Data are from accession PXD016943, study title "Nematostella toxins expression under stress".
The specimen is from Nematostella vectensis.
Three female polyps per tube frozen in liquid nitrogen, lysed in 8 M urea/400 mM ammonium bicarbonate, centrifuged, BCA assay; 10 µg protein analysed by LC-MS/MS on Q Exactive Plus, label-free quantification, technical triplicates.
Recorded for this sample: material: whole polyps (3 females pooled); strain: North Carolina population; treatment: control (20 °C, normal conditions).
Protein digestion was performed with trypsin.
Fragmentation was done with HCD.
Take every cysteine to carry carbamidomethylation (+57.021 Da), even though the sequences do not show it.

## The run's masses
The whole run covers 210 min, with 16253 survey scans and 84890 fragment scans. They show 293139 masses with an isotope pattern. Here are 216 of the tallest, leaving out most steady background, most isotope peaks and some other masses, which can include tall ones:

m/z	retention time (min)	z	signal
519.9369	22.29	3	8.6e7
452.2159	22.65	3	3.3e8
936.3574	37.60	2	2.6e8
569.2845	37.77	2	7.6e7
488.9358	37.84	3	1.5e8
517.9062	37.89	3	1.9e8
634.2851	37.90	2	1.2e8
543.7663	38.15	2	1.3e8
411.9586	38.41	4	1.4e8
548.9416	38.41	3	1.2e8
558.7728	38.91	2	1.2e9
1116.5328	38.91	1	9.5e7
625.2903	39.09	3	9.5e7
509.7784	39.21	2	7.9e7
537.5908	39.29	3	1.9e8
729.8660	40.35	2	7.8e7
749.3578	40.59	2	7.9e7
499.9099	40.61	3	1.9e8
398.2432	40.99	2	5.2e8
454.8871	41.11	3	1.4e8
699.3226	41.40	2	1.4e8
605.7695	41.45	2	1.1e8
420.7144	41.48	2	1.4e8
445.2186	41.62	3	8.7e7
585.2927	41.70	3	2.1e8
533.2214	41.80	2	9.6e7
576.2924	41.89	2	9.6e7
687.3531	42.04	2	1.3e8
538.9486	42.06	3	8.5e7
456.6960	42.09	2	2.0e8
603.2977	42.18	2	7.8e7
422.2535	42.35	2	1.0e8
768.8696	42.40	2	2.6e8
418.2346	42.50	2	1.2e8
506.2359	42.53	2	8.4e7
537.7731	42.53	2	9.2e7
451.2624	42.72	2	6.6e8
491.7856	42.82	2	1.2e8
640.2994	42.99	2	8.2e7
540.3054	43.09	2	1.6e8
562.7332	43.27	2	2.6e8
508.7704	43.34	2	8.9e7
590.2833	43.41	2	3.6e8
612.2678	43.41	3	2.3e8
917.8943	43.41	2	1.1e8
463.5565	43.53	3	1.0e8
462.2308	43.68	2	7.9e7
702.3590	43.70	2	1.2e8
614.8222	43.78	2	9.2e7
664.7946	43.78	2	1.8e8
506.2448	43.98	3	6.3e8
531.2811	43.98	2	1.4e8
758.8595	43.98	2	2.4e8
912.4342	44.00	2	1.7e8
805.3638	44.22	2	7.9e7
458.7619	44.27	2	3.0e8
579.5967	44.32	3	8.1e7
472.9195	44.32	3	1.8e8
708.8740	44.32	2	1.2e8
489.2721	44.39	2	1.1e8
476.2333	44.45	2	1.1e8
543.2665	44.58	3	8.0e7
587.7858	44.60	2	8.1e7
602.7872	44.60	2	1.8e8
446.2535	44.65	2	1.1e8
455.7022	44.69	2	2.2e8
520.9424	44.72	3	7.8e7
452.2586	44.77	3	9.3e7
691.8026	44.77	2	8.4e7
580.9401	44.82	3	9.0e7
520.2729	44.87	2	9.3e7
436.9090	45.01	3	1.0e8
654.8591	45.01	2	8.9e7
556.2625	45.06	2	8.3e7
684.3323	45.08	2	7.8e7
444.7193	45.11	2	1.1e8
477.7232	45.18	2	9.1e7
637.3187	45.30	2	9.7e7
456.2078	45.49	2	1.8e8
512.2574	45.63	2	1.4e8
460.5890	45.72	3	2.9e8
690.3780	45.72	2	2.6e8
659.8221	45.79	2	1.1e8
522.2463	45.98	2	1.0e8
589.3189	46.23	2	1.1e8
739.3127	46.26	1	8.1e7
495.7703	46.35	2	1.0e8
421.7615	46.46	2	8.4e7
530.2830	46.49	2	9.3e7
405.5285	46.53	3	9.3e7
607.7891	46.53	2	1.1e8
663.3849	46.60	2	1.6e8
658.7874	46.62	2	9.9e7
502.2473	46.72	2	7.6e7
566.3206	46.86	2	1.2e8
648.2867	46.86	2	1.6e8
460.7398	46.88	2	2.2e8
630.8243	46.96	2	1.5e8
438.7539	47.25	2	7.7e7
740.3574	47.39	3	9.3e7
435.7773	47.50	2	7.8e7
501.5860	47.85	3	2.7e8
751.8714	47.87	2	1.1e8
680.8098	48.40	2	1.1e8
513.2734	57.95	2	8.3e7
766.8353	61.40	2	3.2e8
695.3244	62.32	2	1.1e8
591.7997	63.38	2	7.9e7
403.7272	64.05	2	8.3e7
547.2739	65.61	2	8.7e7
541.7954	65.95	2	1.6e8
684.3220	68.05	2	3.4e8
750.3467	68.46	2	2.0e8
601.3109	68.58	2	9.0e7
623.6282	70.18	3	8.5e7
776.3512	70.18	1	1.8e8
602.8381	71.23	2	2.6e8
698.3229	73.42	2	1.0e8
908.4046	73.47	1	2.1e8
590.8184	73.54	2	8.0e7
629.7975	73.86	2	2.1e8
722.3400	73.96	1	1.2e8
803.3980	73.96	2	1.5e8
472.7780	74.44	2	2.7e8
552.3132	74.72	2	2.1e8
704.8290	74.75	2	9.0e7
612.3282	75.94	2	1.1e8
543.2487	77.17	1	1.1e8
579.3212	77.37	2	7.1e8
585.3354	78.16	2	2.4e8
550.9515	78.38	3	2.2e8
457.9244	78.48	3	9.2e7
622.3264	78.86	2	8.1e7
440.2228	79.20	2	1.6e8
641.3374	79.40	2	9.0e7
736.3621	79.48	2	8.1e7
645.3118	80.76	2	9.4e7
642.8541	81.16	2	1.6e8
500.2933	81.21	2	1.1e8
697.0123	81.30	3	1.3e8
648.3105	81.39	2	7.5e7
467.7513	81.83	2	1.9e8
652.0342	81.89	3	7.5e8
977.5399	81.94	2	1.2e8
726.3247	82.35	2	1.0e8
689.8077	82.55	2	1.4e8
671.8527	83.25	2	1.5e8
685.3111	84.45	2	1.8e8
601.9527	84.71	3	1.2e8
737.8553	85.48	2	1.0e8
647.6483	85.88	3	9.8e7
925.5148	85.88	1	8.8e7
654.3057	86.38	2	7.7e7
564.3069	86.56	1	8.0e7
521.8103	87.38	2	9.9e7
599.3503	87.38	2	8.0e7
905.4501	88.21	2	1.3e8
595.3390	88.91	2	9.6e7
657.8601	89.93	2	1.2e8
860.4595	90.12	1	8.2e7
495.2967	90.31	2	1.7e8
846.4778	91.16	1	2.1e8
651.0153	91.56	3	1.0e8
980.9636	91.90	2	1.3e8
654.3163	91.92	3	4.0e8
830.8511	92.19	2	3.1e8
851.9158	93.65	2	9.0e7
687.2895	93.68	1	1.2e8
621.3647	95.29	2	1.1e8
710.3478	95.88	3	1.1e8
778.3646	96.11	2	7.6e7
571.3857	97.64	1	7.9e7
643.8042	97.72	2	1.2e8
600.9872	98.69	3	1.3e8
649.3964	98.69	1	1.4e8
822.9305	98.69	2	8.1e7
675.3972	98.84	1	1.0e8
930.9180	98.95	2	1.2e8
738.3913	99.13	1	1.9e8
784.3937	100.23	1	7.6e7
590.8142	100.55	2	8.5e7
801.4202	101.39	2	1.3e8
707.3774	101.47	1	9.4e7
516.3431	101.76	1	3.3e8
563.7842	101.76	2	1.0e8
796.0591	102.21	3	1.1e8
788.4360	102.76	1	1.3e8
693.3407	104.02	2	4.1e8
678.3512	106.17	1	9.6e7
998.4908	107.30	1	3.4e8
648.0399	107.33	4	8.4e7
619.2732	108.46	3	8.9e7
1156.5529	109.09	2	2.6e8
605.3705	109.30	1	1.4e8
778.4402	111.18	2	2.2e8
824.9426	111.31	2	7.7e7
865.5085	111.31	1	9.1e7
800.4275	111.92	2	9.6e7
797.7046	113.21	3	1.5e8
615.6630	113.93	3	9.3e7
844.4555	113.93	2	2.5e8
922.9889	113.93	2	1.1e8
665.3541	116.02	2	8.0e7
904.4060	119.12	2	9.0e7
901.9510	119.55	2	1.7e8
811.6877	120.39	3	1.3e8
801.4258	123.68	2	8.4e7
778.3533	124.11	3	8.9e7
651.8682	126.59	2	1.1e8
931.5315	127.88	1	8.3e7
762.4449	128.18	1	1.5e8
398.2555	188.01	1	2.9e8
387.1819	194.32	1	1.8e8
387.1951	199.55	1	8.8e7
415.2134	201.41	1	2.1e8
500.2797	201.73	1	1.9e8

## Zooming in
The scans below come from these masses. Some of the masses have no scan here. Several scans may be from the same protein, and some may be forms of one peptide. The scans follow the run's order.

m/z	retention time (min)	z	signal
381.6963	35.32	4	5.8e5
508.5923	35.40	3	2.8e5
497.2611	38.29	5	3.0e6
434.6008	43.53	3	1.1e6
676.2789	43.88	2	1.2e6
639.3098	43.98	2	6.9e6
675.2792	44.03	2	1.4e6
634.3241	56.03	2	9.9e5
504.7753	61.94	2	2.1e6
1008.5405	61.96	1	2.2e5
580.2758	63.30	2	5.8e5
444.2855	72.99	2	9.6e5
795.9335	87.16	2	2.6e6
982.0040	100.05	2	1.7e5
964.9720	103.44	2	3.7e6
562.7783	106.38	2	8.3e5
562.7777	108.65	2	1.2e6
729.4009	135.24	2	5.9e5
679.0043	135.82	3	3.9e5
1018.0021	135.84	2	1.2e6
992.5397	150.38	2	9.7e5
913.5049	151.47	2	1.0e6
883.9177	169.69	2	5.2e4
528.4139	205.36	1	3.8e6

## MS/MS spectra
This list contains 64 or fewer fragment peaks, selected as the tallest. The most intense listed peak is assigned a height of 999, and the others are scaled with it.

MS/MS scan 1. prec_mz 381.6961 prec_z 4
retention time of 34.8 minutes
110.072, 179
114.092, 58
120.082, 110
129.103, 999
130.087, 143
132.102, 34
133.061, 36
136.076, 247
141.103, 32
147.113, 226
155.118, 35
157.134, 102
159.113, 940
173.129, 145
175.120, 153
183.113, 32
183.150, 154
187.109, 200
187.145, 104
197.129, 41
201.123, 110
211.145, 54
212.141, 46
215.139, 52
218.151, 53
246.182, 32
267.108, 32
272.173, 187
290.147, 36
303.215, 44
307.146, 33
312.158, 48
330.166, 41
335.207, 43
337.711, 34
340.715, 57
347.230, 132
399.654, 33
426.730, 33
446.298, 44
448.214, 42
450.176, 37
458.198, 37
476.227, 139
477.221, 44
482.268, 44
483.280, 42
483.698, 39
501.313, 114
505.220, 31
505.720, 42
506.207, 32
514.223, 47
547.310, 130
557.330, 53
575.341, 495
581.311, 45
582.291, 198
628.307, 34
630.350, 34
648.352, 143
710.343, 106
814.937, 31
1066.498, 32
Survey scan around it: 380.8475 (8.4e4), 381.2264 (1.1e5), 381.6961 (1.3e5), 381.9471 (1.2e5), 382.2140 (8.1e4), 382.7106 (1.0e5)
First choice: MTKPLDQEYDRK (almost certain)
Protein: Uncharacterized protein (NEMVEDRAFT_v1g207976, A7S7G8)
Peaks accounted for:
129.103: y1-H2O
130.087: y1-NH3
136.076: imm. Y
147.113: y1
303.215: y2
477.221: y7²⁺
581.311: y4
582.291: y9²⁺
710.343: y5

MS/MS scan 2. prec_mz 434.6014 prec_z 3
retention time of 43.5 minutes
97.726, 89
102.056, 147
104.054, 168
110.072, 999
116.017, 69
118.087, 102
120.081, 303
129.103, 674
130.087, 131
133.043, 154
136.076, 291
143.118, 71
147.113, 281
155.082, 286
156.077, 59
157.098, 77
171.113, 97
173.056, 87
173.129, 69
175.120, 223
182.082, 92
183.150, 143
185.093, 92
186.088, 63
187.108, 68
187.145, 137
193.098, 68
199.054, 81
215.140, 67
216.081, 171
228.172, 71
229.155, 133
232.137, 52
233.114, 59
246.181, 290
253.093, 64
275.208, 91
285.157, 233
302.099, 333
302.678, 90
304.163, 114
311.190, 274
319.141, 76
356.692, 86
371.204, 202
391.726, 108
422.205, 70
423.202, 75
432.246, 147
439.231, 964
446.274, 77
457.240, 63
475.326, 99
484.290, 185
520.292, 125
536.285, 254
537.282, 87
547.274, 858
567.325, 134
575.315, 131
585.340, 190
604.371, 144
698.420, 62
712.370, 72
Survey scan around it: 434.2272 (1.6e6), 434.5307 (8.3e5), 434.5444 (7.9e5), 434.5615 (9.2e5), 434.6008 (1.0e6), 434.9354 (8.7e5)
First choice: RVDLTLETVKK (highly likely)
Protein: Uncharacterized protein (NEMVEDRAFT_v1g207976, A7S7G8)
Peaks accounted for:
102.056: imm. E
129.103: y1-H2O
130.087: y1-NH3
147.113: y1
275.208: y2
371.204: b3
475.326: y4
484.290: b4
567.325: b5-H2O
585.340: b5
604.371: y5
698.420: b6

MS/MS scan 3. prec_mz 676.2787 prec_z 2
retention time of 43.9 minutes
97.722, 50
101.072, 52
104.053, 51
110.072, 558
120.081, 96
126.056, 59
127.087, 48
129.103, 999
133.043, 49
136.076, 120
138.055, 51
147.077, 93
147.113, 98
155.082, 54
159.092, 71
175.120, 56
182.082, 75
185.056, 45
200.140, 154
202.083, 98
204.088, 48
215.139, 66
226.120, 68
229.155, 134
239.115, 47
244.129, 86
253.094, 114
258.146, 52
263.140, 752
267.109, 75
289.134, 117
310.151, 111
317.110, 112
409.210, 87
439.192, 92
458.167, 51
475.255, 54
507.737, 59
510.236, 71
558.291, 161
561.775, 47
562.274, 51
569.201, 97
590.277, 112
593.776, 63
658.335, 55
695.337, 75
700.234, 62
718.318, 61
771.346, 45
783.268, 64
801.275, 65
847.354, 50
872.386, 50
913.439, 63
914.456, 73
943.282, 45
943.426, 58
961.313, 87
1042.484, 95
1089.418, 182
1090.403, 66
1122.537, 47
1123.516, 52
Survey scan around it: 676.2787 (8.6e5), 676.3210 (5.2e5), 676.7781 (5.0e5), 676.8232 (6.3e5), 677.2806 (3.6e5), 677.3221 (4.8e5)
First choice: SNDWECPGEQK with an M+2 precursor (highly likely)
Protein: Uncharacterized protein (NEMVEDRAFT_v1g207976, A7S7G8)
Peaks accounted for:
101.072: imm. Q
129.103: y1-H2O
133.043: imm. C(cam)
147.113: y1
159.092: imm. W
185.056: b2-NH3
202.083: b2
258.146: y2-NH3
317.110: b3
558.291: y5
718.318: y6
847.354: y7

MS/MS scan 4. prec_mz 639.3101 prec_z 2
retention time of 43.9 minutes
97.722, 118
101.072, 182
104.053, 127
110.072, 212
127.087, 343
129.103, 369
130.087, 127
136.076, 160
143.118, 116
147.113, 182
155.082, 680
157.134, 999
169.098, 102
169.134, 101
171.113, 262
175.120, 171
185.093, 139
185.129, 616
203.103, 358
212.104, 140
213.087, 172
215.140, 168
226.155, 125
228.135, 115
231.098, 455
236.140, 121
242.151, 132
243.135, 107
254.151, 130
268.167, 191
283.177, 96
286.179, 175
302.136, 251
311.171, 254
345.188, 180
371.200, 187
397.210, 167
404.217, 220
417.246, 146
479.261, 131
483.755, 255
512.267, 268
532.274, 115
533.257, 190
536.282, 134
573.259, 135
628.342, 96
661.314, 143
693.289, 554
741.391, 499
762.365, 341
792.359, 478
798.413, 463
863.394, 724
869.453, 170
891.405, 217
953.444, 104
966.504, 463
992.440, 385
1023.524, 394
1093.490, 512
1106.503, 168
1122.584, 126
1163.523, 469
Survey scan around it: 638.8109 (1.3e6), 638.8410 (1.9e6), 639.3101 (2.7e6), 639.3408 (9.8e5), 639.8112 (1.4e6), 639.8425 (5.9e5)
First choice: ALTEAVCEGAEK (almost certain)
Protein: Uncharacterized protein (NEMVEDRAFT_v1g207976, A7S7G8)
Peaks accounted for:
129.103: y1-H2O
130.087: y1-NH3
147.113: y1
157.134: a2
185.129: b2
268.167: b3-H2O
286.179: b3
302.136: TEA internal
397.210: b4-H2O
404.217: y4
533.257: y5
693.289: y6
792.359: y7
863.394: y8
992.440: y9
1093.490: y10

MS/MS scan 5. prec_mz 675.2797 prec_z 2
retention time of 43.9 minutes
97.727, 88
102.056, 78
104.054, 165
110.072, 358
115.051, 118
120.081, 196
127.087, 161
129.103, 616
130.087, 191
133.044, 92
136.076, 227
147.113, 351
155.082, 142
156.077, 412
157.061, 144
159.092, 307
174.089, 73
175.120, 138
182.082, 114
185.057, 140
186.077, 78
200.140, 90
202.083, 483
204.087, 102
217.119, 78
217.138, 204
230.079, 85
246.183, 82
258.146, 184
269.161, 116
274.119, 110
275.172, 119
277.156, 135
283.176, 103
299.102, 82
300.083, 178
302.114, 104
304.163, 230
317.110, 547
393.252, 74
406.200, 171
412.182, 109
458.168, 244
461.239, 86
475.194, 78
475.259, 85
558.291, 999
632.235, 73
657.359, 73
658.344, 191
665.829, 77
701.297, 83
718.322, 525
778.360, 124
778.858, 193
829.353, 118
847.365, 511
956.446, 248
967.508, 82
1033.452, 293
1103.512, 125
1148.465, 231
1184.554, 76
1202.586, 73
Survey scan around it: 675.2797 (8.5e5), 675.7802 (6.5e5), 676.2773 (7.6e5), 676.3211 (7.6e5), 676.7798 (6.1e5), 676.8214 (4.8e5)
First choice: SNDWECPGEQK (almost certain)
Protein: Uncharacterized protein (NEMVEDRAFT_v1g207976, A7S7G8)
Peaks accounted for:
102.056: imm. E
127.087: PG-CO internal
129.103: y1-H2O
130.087: y1-NH3
133.044: imm. C(cam)
147.113: y1
155.082: PG internal
159.092: imm. W
174.089: a2
185.057: b2-NH3
202.083: b2
230.079: ND internal
258.146: y2-NH3
274.119: DW-CO internal
275.172: y2
299.102: b3-H2O
300.083: b3-NH3
302.114: DW internal
317.110: b3
412.182: PGEQ internal
461.239: y4
558.291: y5
632.235: b5
701.297: y6-NH3
718.322: y6
829.353: y7-H2O
847.365: y7
1033.452: y8
1148.465: y9

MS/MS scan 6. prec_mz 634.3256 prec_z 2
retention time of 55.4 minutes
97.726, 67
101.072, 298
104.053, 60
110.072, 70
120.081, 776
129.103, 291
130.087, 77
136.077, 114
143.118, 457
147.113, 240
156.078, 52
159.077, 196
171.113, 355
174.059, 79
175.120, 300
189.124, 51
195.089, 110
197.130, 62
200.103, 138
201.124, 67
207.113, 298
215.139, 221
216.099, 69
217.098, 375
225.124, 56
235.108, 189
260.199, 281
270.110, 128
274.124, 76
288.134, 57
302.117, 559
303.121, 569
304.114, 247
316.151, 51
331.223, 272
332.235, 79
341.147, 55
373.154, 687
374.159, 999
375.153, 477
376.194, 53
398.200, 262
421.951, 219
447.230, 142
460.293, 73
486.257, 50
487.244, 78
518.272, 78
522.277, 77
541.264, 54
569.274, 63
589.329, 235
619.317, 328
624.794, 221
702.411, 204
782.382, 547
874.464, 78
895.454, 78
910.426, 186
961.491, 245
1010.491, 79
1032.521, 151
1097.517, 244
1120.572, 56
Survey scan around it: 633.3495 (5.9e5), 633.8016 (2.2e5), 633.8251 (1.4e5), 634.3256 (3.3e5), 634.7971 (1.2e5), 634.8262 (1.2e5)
First choice: AVSDIYTAAGGSR (almost certain)
Protein: Uncharacterized protein (NEMVEDRAFT_v1g207976, A7S7G8)
Peaks accounted for:
136.077: imm. Y
143.118: a2
171.113: b2
175.120: y1
200.103: AAG internal
316.151: SDI internal
376.194: y4
447.230: y5
486.257: b5
518.272: y6
619.317: y7
782.382: y8
895.454: y9
1010.491: y10
1097.517: y11

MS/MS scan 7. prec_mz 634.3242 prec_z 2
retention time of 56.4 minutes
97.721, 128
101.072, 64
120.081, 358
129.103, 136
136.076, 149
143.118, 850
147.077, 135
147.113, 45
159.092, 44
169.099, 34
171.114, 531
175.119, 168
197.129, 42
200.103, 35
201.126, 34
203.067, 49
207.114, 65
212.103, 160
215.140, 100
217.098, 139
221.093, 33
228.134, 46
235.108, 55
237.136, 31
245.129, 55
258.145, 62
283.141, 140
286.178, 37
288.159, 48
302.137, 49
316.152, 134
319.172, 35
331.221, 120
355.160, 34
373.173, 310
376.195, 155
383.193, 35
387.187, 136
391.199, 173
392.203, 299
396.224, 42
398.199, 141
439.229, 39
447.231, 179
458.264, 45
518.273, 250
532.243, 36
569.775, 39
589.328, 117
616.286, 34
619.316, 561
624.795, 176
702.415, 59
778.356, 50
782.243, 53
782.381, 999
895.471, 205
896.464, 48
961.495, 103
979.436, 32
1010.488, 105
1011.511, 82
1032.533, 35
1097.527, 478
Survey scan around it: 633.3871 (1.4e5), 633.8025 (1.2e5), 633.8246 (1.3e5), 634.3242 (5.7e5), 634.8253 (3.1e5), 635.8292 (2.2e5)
The same precursor as scan 6. Shared peaks include scan 6's y4, y5, y6, y7, y8, y9, y10 and y11.
First choice: AVSDIYTAAGGSR (almost certain)
Protein: Uncharacterized protein (NEMVEDRAFT_v1g207976, A7S7G8)
Peaks accounted for:
136.076: imm. Y
143.118: a2
171.114: b2
175.119: y1
200.103: AAG internal
203.067: SD internal
245.129: y2-NH3
258.145: b3
302.137: VSD internal
316.152: SDI internal
319.172: y3
355.160: b4-H2O
373.173: b4
376.195: y4
439.229: y9-H2O²⁺
447.231: y5
518.273: y6
619.316: y7
782.381: y8
895.471: y9
1010.488: y10
1097.527: y11

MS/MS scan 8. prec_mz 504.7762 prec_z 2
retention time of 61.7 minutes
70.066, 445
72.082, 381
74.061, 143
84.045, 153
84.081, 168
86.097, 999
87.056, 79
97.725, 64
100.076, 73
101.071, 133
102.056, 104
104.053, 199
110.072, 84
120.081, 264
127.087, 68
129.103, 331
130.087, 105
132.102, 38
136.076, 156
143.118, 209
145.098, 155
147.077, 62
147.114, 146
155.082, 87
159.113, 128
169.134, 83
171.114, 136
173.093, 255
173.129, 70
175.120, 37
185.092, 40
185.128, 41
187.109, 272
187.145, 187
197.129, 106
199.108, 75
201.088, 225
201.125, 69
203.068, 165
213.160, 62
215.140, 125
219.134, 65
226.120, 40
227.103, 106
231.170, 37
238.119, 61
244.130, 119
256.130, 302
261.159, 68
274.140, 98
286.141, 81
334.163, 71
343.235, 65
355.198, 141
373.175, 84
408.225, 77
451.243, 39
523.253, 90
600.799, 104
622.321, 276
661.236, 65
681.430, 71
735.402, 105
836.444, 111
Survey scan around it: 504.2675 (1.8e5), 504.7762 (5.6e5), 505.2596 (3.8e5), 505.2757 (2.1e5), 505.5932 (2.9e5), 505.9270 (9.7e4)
First choice: ATTIVDFNK (almost certain)
Protein: Uncharacterized protein (NEMVEDRAFT_v1g207976, A7S7G8)
Peaks accounted for:
72.082: imm. V
74.061: imm. T
84.081: imm. K-NH3
86.097: imm. L/I
87.056: imm. N
120.081: imm. F
129.103: y1-H2O
130.087: y1-NH3
145.098: a2
147.114: y1
155.082: b2-H2O
173.093: b2
187.145: TI-CO internal
197.129: TI-H2O internal
213.160: IV internal
215.140: TI internal
244.130: y2-NH3
256.130: b3-H2O
261.159: y2
274.140: b3
408.225: y3
523.253: y4
622.321: y5
735.402: y6
836.444: y7

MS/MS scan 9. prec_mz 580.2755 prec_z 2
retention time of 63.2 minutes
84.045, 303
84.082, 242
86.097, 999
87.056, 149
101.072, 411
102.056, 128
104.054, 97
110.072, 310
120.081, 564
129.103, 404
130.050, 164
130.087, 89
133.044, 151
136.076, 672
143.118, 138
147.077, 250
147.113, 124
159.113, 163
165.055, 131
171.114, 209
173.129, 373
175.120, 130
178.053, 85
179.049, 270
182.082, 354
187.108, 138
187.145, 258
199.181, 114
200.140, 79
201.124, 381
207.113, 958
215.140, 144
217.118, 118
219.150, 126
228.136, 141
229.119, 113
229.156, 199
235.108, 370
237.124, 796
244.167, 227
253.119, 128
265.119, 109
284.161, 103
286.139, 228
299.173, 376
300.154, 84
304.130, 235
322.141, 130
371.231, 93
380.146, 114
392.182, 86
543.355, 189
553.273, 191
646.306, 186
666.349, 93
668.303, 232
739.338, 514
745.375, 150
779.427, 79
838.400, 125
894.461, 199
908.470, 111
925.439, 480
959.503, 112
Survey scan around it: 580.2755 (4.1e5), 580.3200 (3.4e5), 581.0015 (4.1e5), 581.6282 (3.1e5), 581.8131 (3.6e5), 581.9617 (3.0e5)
First choice: SFSVADYNTR (almost certain)
Protein: Uncharacterized protein (NEMVEDRAFT_v1g207976, A7S7G8)
Peaks accounted for:
87.056: imm. N
120.081: imm. F
136.076: imm. Y
175.120: y1
207.113: a2
235.108: b2
286.139: VAD internal
304.130: b3-H2O
322.141: b3
553.273: y4
668.303: y5
739.338: y6
838.400: y7
925.439: y8

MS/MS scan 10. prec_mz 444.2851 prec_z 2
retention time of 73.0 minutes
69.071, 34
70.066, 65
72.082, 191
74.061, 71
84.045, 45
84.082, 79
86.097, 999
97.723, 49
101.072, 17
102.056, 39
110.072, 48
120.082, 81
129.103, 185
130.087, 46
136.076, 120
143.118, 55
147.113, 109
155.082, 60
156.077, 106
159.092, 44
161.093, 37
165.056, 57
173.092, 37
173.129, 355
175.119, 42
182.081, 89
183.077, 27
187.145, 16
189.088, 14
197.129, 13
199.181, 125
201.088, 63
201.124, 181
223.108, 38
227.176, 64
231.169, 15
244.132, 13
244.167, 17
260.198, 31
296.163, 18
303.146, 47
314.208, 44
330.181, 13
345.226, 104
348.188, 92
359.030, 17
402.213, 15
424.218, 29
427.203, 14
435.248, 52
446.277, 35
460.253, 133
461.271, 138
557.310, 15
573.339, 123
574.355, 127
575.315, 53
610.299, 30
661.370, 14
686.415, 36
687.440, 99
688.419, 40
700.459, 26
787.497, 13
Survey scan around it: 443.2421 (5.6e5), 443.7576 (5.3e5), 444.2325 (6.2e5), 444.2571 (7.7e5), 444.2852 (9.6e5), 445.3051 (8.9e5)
First choice: SLIIIGSGK (almost certain)
Protein: Uncharacterized protein (NEMVEDRAFT_v1g207976, A7S7G8)
Peaks accounted for:
84.082: imm. K-NH3
86.097: imm. L/I
129.103: y1-H2O
130.087: y1-NH3
147.113: y1
173.129: a2
199.181: LI-CO internal
201.124: b2
227.176: LI internal
314.208: b3
330.181: y4-H2O
348.188: y4
461.271: y5
574.355: y6
687.440: y7

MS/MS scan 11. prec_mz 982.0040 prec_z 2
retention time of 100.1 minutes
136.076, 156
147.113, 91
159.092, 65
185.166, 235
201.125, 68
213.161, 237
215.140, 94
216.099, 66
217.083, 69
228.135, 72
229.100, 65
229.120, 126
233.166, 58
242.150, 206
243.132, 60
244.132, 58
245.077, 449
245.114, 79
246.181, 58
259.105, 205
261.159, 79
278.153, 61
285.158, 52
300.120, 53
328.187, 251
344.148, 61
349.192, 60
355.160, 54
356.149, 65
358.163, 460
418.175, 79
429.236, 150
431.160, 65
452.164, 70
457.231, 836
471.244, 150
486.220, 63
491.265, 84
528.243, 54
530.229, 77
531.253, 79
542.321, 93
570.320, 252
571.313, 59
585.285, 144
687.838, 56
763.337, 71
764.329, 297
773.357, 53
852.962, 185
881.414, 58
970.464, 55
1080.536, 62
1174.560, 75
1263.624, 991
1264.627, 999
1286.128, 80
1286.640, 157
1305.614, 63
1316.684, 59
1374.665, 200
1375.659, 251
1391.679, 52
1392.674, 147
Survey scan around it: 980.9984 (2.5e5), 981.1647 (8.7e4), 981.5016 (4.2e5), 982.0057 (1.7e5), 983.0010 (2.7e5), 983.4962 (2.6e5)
First choice: VIDEIQPSGNGFNVAAAMK with an M+2 precursor (almost certain)
Protein: Uncharacterized protein (NEMVEDRAFT_v1g207976, A7S7G8)
Peaks accounted for:
147.113: y1
185.166: a2
213.161: b2
242.150: VAA internal
259.105: SGN internal
278.153: y2
285.158: NVA internal
328.187: b3
349.192: y3
358.163: IDE internal
429.236: a4
457.231: b4
471.244: IDEI internal
486.220: DEIQ internal
491.265: y5
542.321: a5
570.320: b5
687.838: y14-NH3²⁺
1263.624: y13
1264.627: y13 13C
1374.665: y14-NH3
1375.659: y14-NH3 13C
1391.679: y14
1392.674: y14 13C

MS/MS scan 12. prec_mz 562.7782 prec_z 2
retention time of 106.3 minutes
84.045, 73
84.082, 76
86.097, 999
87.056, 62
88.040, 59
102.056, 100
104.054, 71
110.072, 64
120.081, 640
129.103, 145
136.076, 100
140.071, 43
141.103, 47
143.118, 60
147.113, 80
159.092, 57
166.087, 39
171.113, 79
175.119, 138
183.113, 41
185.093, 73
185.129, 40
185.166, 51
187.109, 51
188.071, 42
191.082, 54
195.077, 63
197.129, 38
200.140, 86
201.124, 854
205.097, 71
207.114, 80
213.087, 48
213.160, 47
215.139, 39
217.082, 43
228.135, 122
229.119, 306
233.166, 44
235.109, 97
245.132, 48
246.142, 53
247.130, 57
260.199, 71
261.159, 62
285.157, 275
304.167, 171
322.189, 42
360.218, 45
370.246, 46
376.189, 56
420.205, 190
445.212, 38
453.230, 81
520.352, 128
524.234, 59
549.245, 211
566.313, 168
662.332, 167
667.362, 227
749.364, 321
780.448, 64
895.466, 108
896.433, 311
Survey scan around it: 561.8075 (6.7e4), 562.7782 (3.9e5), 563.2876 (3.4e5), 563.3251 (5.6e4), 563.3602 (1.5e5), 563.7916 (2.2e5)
First choice: DLFSLEGGMR (almost certain)
Protein: Uncharacterized protein (NEMVEDRAFT_v1g207976, A7S7G8)
Peaks accounted for:
84.045: imm. E-H2O
86.097: imm. L/I
88.040: a1
102.056: imm. E
104.054: imm. M
120.081: imm. F
175.119: y1
201.124: a2
207.114: FS-CO internal
229.119: b2
233.166: LF-CO internal
235.109: FS internal
261.159: LF internal
376.189: b3
420.205: y4
445.212: b4-H2O
549.245: y5
662.332: y6
749.364: y7
896.433: y8

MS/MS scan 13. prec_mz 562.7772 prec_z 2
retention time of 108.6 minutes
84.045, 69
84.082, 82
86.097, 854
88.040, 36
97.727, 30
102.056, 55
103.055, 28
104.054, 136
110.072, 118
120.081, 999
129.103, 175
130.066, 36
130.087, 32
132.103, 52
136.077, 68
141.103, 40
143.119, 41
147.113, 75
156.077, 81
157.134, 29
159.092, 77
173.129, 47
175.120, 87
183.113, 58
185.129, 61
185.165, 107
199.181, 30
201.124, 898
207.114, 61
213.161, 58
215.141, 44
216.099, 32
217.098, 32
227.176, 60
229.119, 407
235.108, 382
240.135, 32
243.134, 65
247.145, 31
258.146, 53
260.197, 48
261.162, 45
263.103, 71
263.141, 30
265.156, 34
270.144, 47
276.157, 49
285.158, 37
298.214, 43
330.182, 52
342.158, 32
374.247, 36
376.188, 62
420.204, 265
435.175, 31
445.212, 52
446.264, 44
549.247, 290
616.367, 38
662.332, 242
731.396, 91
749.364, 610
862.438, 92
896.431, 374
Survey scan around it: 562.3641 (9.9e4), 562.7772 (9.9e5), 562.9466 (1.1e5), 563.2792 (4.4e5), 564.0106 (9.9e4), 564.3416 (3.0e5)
Same precursor as scan 12, but 2 min later. The peaks in common include that scan's b2, b3, y1, y4, y5, y6, y7 and y8.
First choice: DLFSLEGGMR (almost certain)
Protein: Uncharacterized protein (NEMVEDRAFT_v1g207976, A7S7G8)
Peaks accounted for:
84.045: imm. E-H2O
86.097: imm. L/I
88.040: a1
102.056: imm. E
104.054: imm. M
120.081: imm. F
175.120: y1
201.124: a2
207.114: FS-CO internal
215.141: LE-CO internal
217.098: FS-H2O internal
229.119: b2
235.108: FS internal
243.134: LE internal
261.162: LF internal
376.188: b3
420.204: y4
445.212: b4-H2O
549.247: y5
662.332: y6
749.364: y7
896.431: y8

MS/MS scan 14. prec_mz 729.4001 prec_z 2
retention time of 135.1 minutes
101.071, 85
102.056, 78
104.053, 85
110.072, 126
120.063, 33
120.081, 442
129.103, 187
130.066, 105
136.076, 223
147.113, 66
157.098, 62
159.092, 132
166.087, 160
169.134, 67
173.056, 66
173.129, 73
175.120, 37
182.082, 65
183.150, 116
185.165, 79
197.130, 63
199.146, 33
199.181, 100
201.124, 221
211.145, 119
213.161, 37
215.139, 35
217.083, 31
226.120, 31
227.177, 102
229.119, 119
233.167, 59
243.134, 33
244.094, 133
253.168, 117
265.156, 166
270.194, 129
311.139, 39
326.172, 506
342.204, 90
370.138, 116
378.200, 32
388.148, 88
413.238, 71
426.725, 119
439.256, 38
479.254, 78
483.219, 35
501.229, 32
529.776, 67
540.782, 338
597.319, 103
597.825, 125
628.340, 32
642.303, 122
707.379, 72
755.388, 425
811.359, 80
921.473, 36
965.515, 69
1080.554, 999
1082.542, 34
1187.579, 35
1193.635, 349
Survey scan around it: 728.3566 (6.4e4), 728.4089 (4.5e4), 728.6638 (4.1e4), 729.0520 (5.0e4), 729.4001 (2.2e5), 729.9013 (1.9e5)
First choice: LRPCDLPLDIVF (almost certain)
Protein: Uncharacterized protein (NEMVEDRAFT_v1g207976, A7S7G8)
Peaks accounted for:
120.081: imm. F
166.087: y1
183.150: LP-CO internal
185.165: IV-CO internal
201.124: DL-CO internal
211.145: LP internal
213.161: IV internal
229.119: DL internal
253.168: b2-NH3
265.156: y2
270.194: b2
326.172: DLP internal
342.204: LDI internal
378.200: b6²⁺
426.725: b7²⁺
439.256: DLPL internal
540.782: b9²⁺
597.319: b10²⁺
597.825: b10²⁺ 13C
642.303: b5
755.388: b6
965.515: b8
1080.554: b9
1193.635: b10

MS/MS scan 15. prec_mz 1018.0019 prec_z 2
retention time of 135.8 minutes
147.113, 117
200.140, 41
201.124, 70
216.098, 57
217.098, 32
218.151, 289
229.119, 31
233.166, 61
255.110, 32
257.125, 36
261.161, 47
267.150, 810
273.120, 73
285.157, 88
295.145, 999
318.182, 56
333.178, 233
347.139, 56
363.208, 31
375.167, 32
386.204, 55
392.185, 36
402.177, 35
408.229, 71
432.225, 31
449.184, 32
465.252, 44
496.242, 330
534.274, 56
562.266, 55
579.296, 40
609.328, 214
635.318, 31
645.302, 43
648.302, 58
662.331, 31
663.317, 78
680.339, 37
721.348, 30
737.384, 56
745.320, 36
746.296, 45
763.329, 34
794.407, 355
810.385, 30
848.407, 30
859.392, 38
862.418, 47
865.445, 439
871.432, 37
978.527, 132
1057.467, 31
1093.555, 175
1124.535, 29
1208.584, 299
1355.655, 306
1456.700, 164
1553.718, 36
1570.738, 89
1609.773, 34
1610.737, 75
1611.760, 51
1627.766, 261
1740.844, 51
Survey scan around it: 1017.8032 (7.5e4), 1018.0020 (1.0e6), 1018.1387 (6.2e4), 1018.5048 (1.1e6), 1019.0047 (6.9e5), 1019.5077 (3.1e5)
First choice: FFIGNTFDDIAGQIYDAK (almost certain)
Protein: Uncharacterized protein (NEMVEDRAFT_v1g207976, A7S7G8)
Peaks accounted for:
147.113: y1
200.140: y2-H2O
201.124: y2-NH3
216.098: NT internal
218.151: y2
229.119: DI internal
233.166: FI-CO internal
255.110: GNT-H2O internal
257.125: AGQ internal
261.161: FI internal
267.150: a2
273.120: GNT internal
285.157: IGN internal
295.145: b2
318.182: FIG internal
333.178: y3
386.204: IGNT internal
392.185: IYD internal
408.229: b3
432.225: FIGN internal
465.252: b4
496.242: y4
562.266: b5-NH3
579.296: b5
609.328: y5
662.331: b6-H2O
663.317: b6-NH3
680.339: b6
737.384: y6
794.407: y7
810.385: b7-NH3
862.418: y16-NH3²⁺
865.445: y8
978.527: y9
1057.467: b9
1093.555: y10
1208.584: y11
1355.655: y12
1456.700: y13
1553.718: y14-NH3
1570.738: y14
1610.737: y15-NH3
1627.766: y15
1740.844: y16

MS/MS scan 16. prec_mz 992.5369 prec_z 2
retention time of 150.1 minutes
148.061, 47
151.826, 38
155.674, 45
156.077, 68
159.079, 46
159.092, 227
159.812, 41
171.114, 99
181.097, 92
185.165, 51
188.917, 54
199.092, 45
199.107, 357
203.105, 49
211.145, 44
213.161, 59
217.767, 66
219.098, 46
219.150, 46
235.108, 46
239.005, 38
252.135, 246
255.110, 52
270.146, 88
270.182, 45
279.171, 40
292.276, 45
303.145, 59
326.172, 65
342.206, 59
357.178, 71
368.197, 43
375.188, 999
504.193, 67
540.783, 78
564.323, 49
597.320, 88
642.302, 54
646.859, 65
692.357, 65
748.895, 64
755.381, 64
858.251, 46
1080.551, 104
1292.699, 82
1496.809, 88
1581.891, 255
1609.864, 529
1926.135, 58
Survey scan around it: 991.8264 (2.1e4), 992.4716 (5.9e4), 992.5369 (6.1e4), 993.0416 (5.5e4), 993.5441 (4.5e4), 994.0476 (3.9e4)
Relative to scan 14, this peptide measures about 526.27 Da heavier. Recurring here: that scan's b5, b6, b9, b9²⁺ and b10²⁺. Moved by the same mass: scan 14's y1 to 692.357 (y7 here).
First choice: LRPCDLPLDIVFGIPTAS (highly likely)
Protein: Uncharacterized protein (NEMVEDRAFT_v1g207976, A7S7G8)
Peaks accounted for:
159.079: y2-H2O
171.114: GI internal
181.097: PT-H2O internal
185.165: IV-CO internal
199.107: PT internal
211.145: LP internal
213.161: IV internal
252.135: PTA-H2O internal
270.146: PTA internal
326.172: DLP internal
357.178: y4-H2O
375.188: y4
540.783: b9²⁺
597.320: b10²⁺
642.302: b5
646.859: b11²⁺
692.357: y7
748.895: b13²⁺
755.381: b6
1080.551: b9
1292.699: b11
1496.809: b13
1581.891: a14
1609.864: b14

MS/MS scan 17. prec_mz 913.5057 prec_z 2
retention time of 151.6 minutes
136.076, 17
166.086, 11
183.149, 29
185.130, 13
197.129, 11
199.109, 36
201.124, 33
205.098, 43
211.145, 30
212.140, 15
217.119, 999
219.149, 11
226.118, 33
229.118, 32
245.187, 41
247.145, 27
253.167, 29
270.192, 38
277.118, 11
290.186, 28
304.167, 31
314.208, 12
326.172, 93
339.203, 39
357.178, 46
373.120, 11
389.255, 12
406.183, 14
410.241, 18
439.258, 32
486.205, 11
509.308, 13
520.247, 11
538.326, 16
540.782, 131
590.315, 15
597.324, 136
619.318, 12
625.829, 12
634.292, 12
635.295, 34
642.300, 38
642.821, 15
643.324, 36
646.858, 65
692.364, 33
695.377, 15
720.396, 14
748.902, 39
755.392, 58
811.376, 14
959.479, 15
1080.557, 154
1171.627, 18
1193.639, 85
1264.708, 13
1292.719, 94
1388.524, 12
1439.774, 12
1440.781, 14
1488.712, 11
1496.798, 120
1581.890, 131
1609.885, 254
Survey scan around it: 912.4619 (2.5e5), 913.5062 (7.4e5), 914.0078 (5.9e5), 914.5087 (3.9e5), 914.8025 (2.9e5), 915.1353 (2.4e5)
Relative to scan 16, the neutral mass is about 158.06 Da lighter. Recurring here: that scan's b9, b9²⁺, b10²⁺, b11, b11²⁺, b13, b13²⁺ and b14. Moved by the same mass: that scan's y4 to 217.119 (y2 here).
First choice: LRPCDLPLDIVFGIPT (almost certain)
Protein: Uncharacterized protein (NEMVEDRAFT_v1g207976, A7S7G8)
Peaks accounted for:
183.149: LP-CO internal
199.109: y2-H2O
201.124: DL-CO internal
205.098: FG internal
211.145: LP internal
217.119: y2
219.149: VF-CO internal
229.118: DL internal
247.145: VF internal
253.167: b2-NH3
270.192: b2
304.167: VFG internal
326.172: DLP internal
373.120: PCD internal
439.258: DLPL internal
486.205: PCDL internal
538.326: PLDIV internal
540.782: b9²⁺
597.324: b10²⁺
642.300: b5
646.858: b11²⁺
720.396: b12²⁺
748.902: b13²⁺
755.392: b6
1080.557: b9
1193.639: b10
1264.708: a11
1292.719: b11
1439.774: b12
1440.781: b12 13C
1496.798: b13
1581.890: a14
1609.885: b14

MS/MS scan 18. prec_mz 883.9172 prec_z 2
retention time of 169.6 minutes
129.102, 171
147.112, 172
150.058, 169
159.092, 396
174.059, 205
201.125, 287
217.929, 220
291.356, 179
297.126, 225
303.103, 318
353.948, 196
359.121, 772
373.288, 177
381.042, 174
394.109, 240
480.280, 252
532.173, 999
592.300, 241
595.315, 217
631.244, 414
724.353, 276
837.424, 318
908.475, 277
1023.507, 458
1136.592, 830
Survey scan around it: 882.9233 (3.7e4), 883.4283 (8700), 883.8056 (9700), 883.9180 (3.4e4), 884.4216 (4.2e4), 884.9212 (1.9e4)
First choice: (+42.01)-MENDVLDALEDLGYK (almost certain)
Protein: Protein FAM98A (NEMVEDRAFT_v1g212843, A7SIL8)
Peaks accounted for:
129.102: y1-H2O
147.112: y1
174.059: b1
303.103: b2
359.121: END internal
480.280: y4
532.173: b4
595.315: y5
631.244: b5
724.353: y6
837.424: y7
908.475: y8
1023.507: y9
1136.592: y10

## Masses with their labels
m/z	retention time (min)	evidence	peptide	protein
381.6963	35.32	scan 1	MTKPLDQEYDRK	Uncharacterized protein (A7S7G8)
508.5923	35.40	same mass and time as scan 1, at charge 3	MTKPLDQEYDRK	Uncharacterized protein (A7S7G8)
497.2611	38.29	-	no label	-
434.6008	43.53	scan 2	RVDLTLETVKK	Uncharacterized protein (A7S7G8)
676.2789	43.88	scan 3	SNDWECPGEQK with an M+2 precursor	Uncharacterized protein (A7S7G8)
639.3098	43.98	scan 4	ALTEAVCEGAEK	Uncharacterized protein (A7S7G8)
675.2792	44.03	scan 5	SNDWECPGEQK	Uncharacterized protein (A7S7G8)
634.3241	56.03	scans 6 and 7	AVSDIYTAAGGSR	Uncharacterized protein (A7S7G8)
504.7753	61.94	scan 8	ATTIVDFNK	Uncharacterized protein (A7S7G8)
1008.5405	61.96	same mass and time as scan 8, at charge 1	ATTIVDFNK	Uncharacterized protein (A7S7G8)
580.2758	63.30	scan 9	SFSVADYNTR	Uncharacterized protein (A7S7G8)
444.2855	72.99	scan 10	SLIIIGSGK	Uncharacterized protein (A7S7G8)
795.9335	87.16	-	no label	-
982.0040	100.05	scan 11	VIDEIQPSGNGFNVAAAMK with an M+2 precursor	Uncharacterized protein (A7S7G8)
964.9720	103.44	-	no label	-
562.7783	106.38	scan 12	DLFSLEGGMR	Uncharacterized protein (A7S7G8)
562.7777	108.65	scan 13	DLFSLEGGMR	Uncharacterized protein (A7S7G8)
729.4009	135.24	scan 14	LRPCDLPLDIVF	Uncharacterized protein (A7S7G8)
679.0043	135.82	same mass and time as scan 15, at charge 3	FFIGNTFDDIAGQIYDAK	Uncharacterized protein (A7S7G8)
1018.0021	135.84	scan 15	FFIGNTFDDIAGQIYDAK	Uncharacterized protein (A7S7G8)
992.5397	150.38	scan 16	LRPCDLPLDIVFGIPTAS	Uncharacterized protein (A7S7G8)
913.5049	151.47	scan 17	LRPCDLPLDIVFGIPT	Uncharacterized protein (A7S7G8)
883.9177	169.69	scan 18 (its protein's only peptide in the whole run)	(+42.01)-MENDVLDALEDLGYK	Protein FAM98A (A7SIL8) (rests on one peptide)
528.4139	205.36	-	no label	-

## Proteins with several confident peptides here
- Scans 1, 2, 3, 4, 5, 6, 7, 8, 9, 10, 11, 12, 13, 14, 15, 16 and 17: 14 peptides of Uncharacterized protein (NEMVEDRAFT_v1g207976, A7S7G8). These scans cover residues 164-172, 195-215, 336-346, 400-409, 461-473, 479-487, 549-578, 618-629, 634-652 and 727-744 of its 801 residues.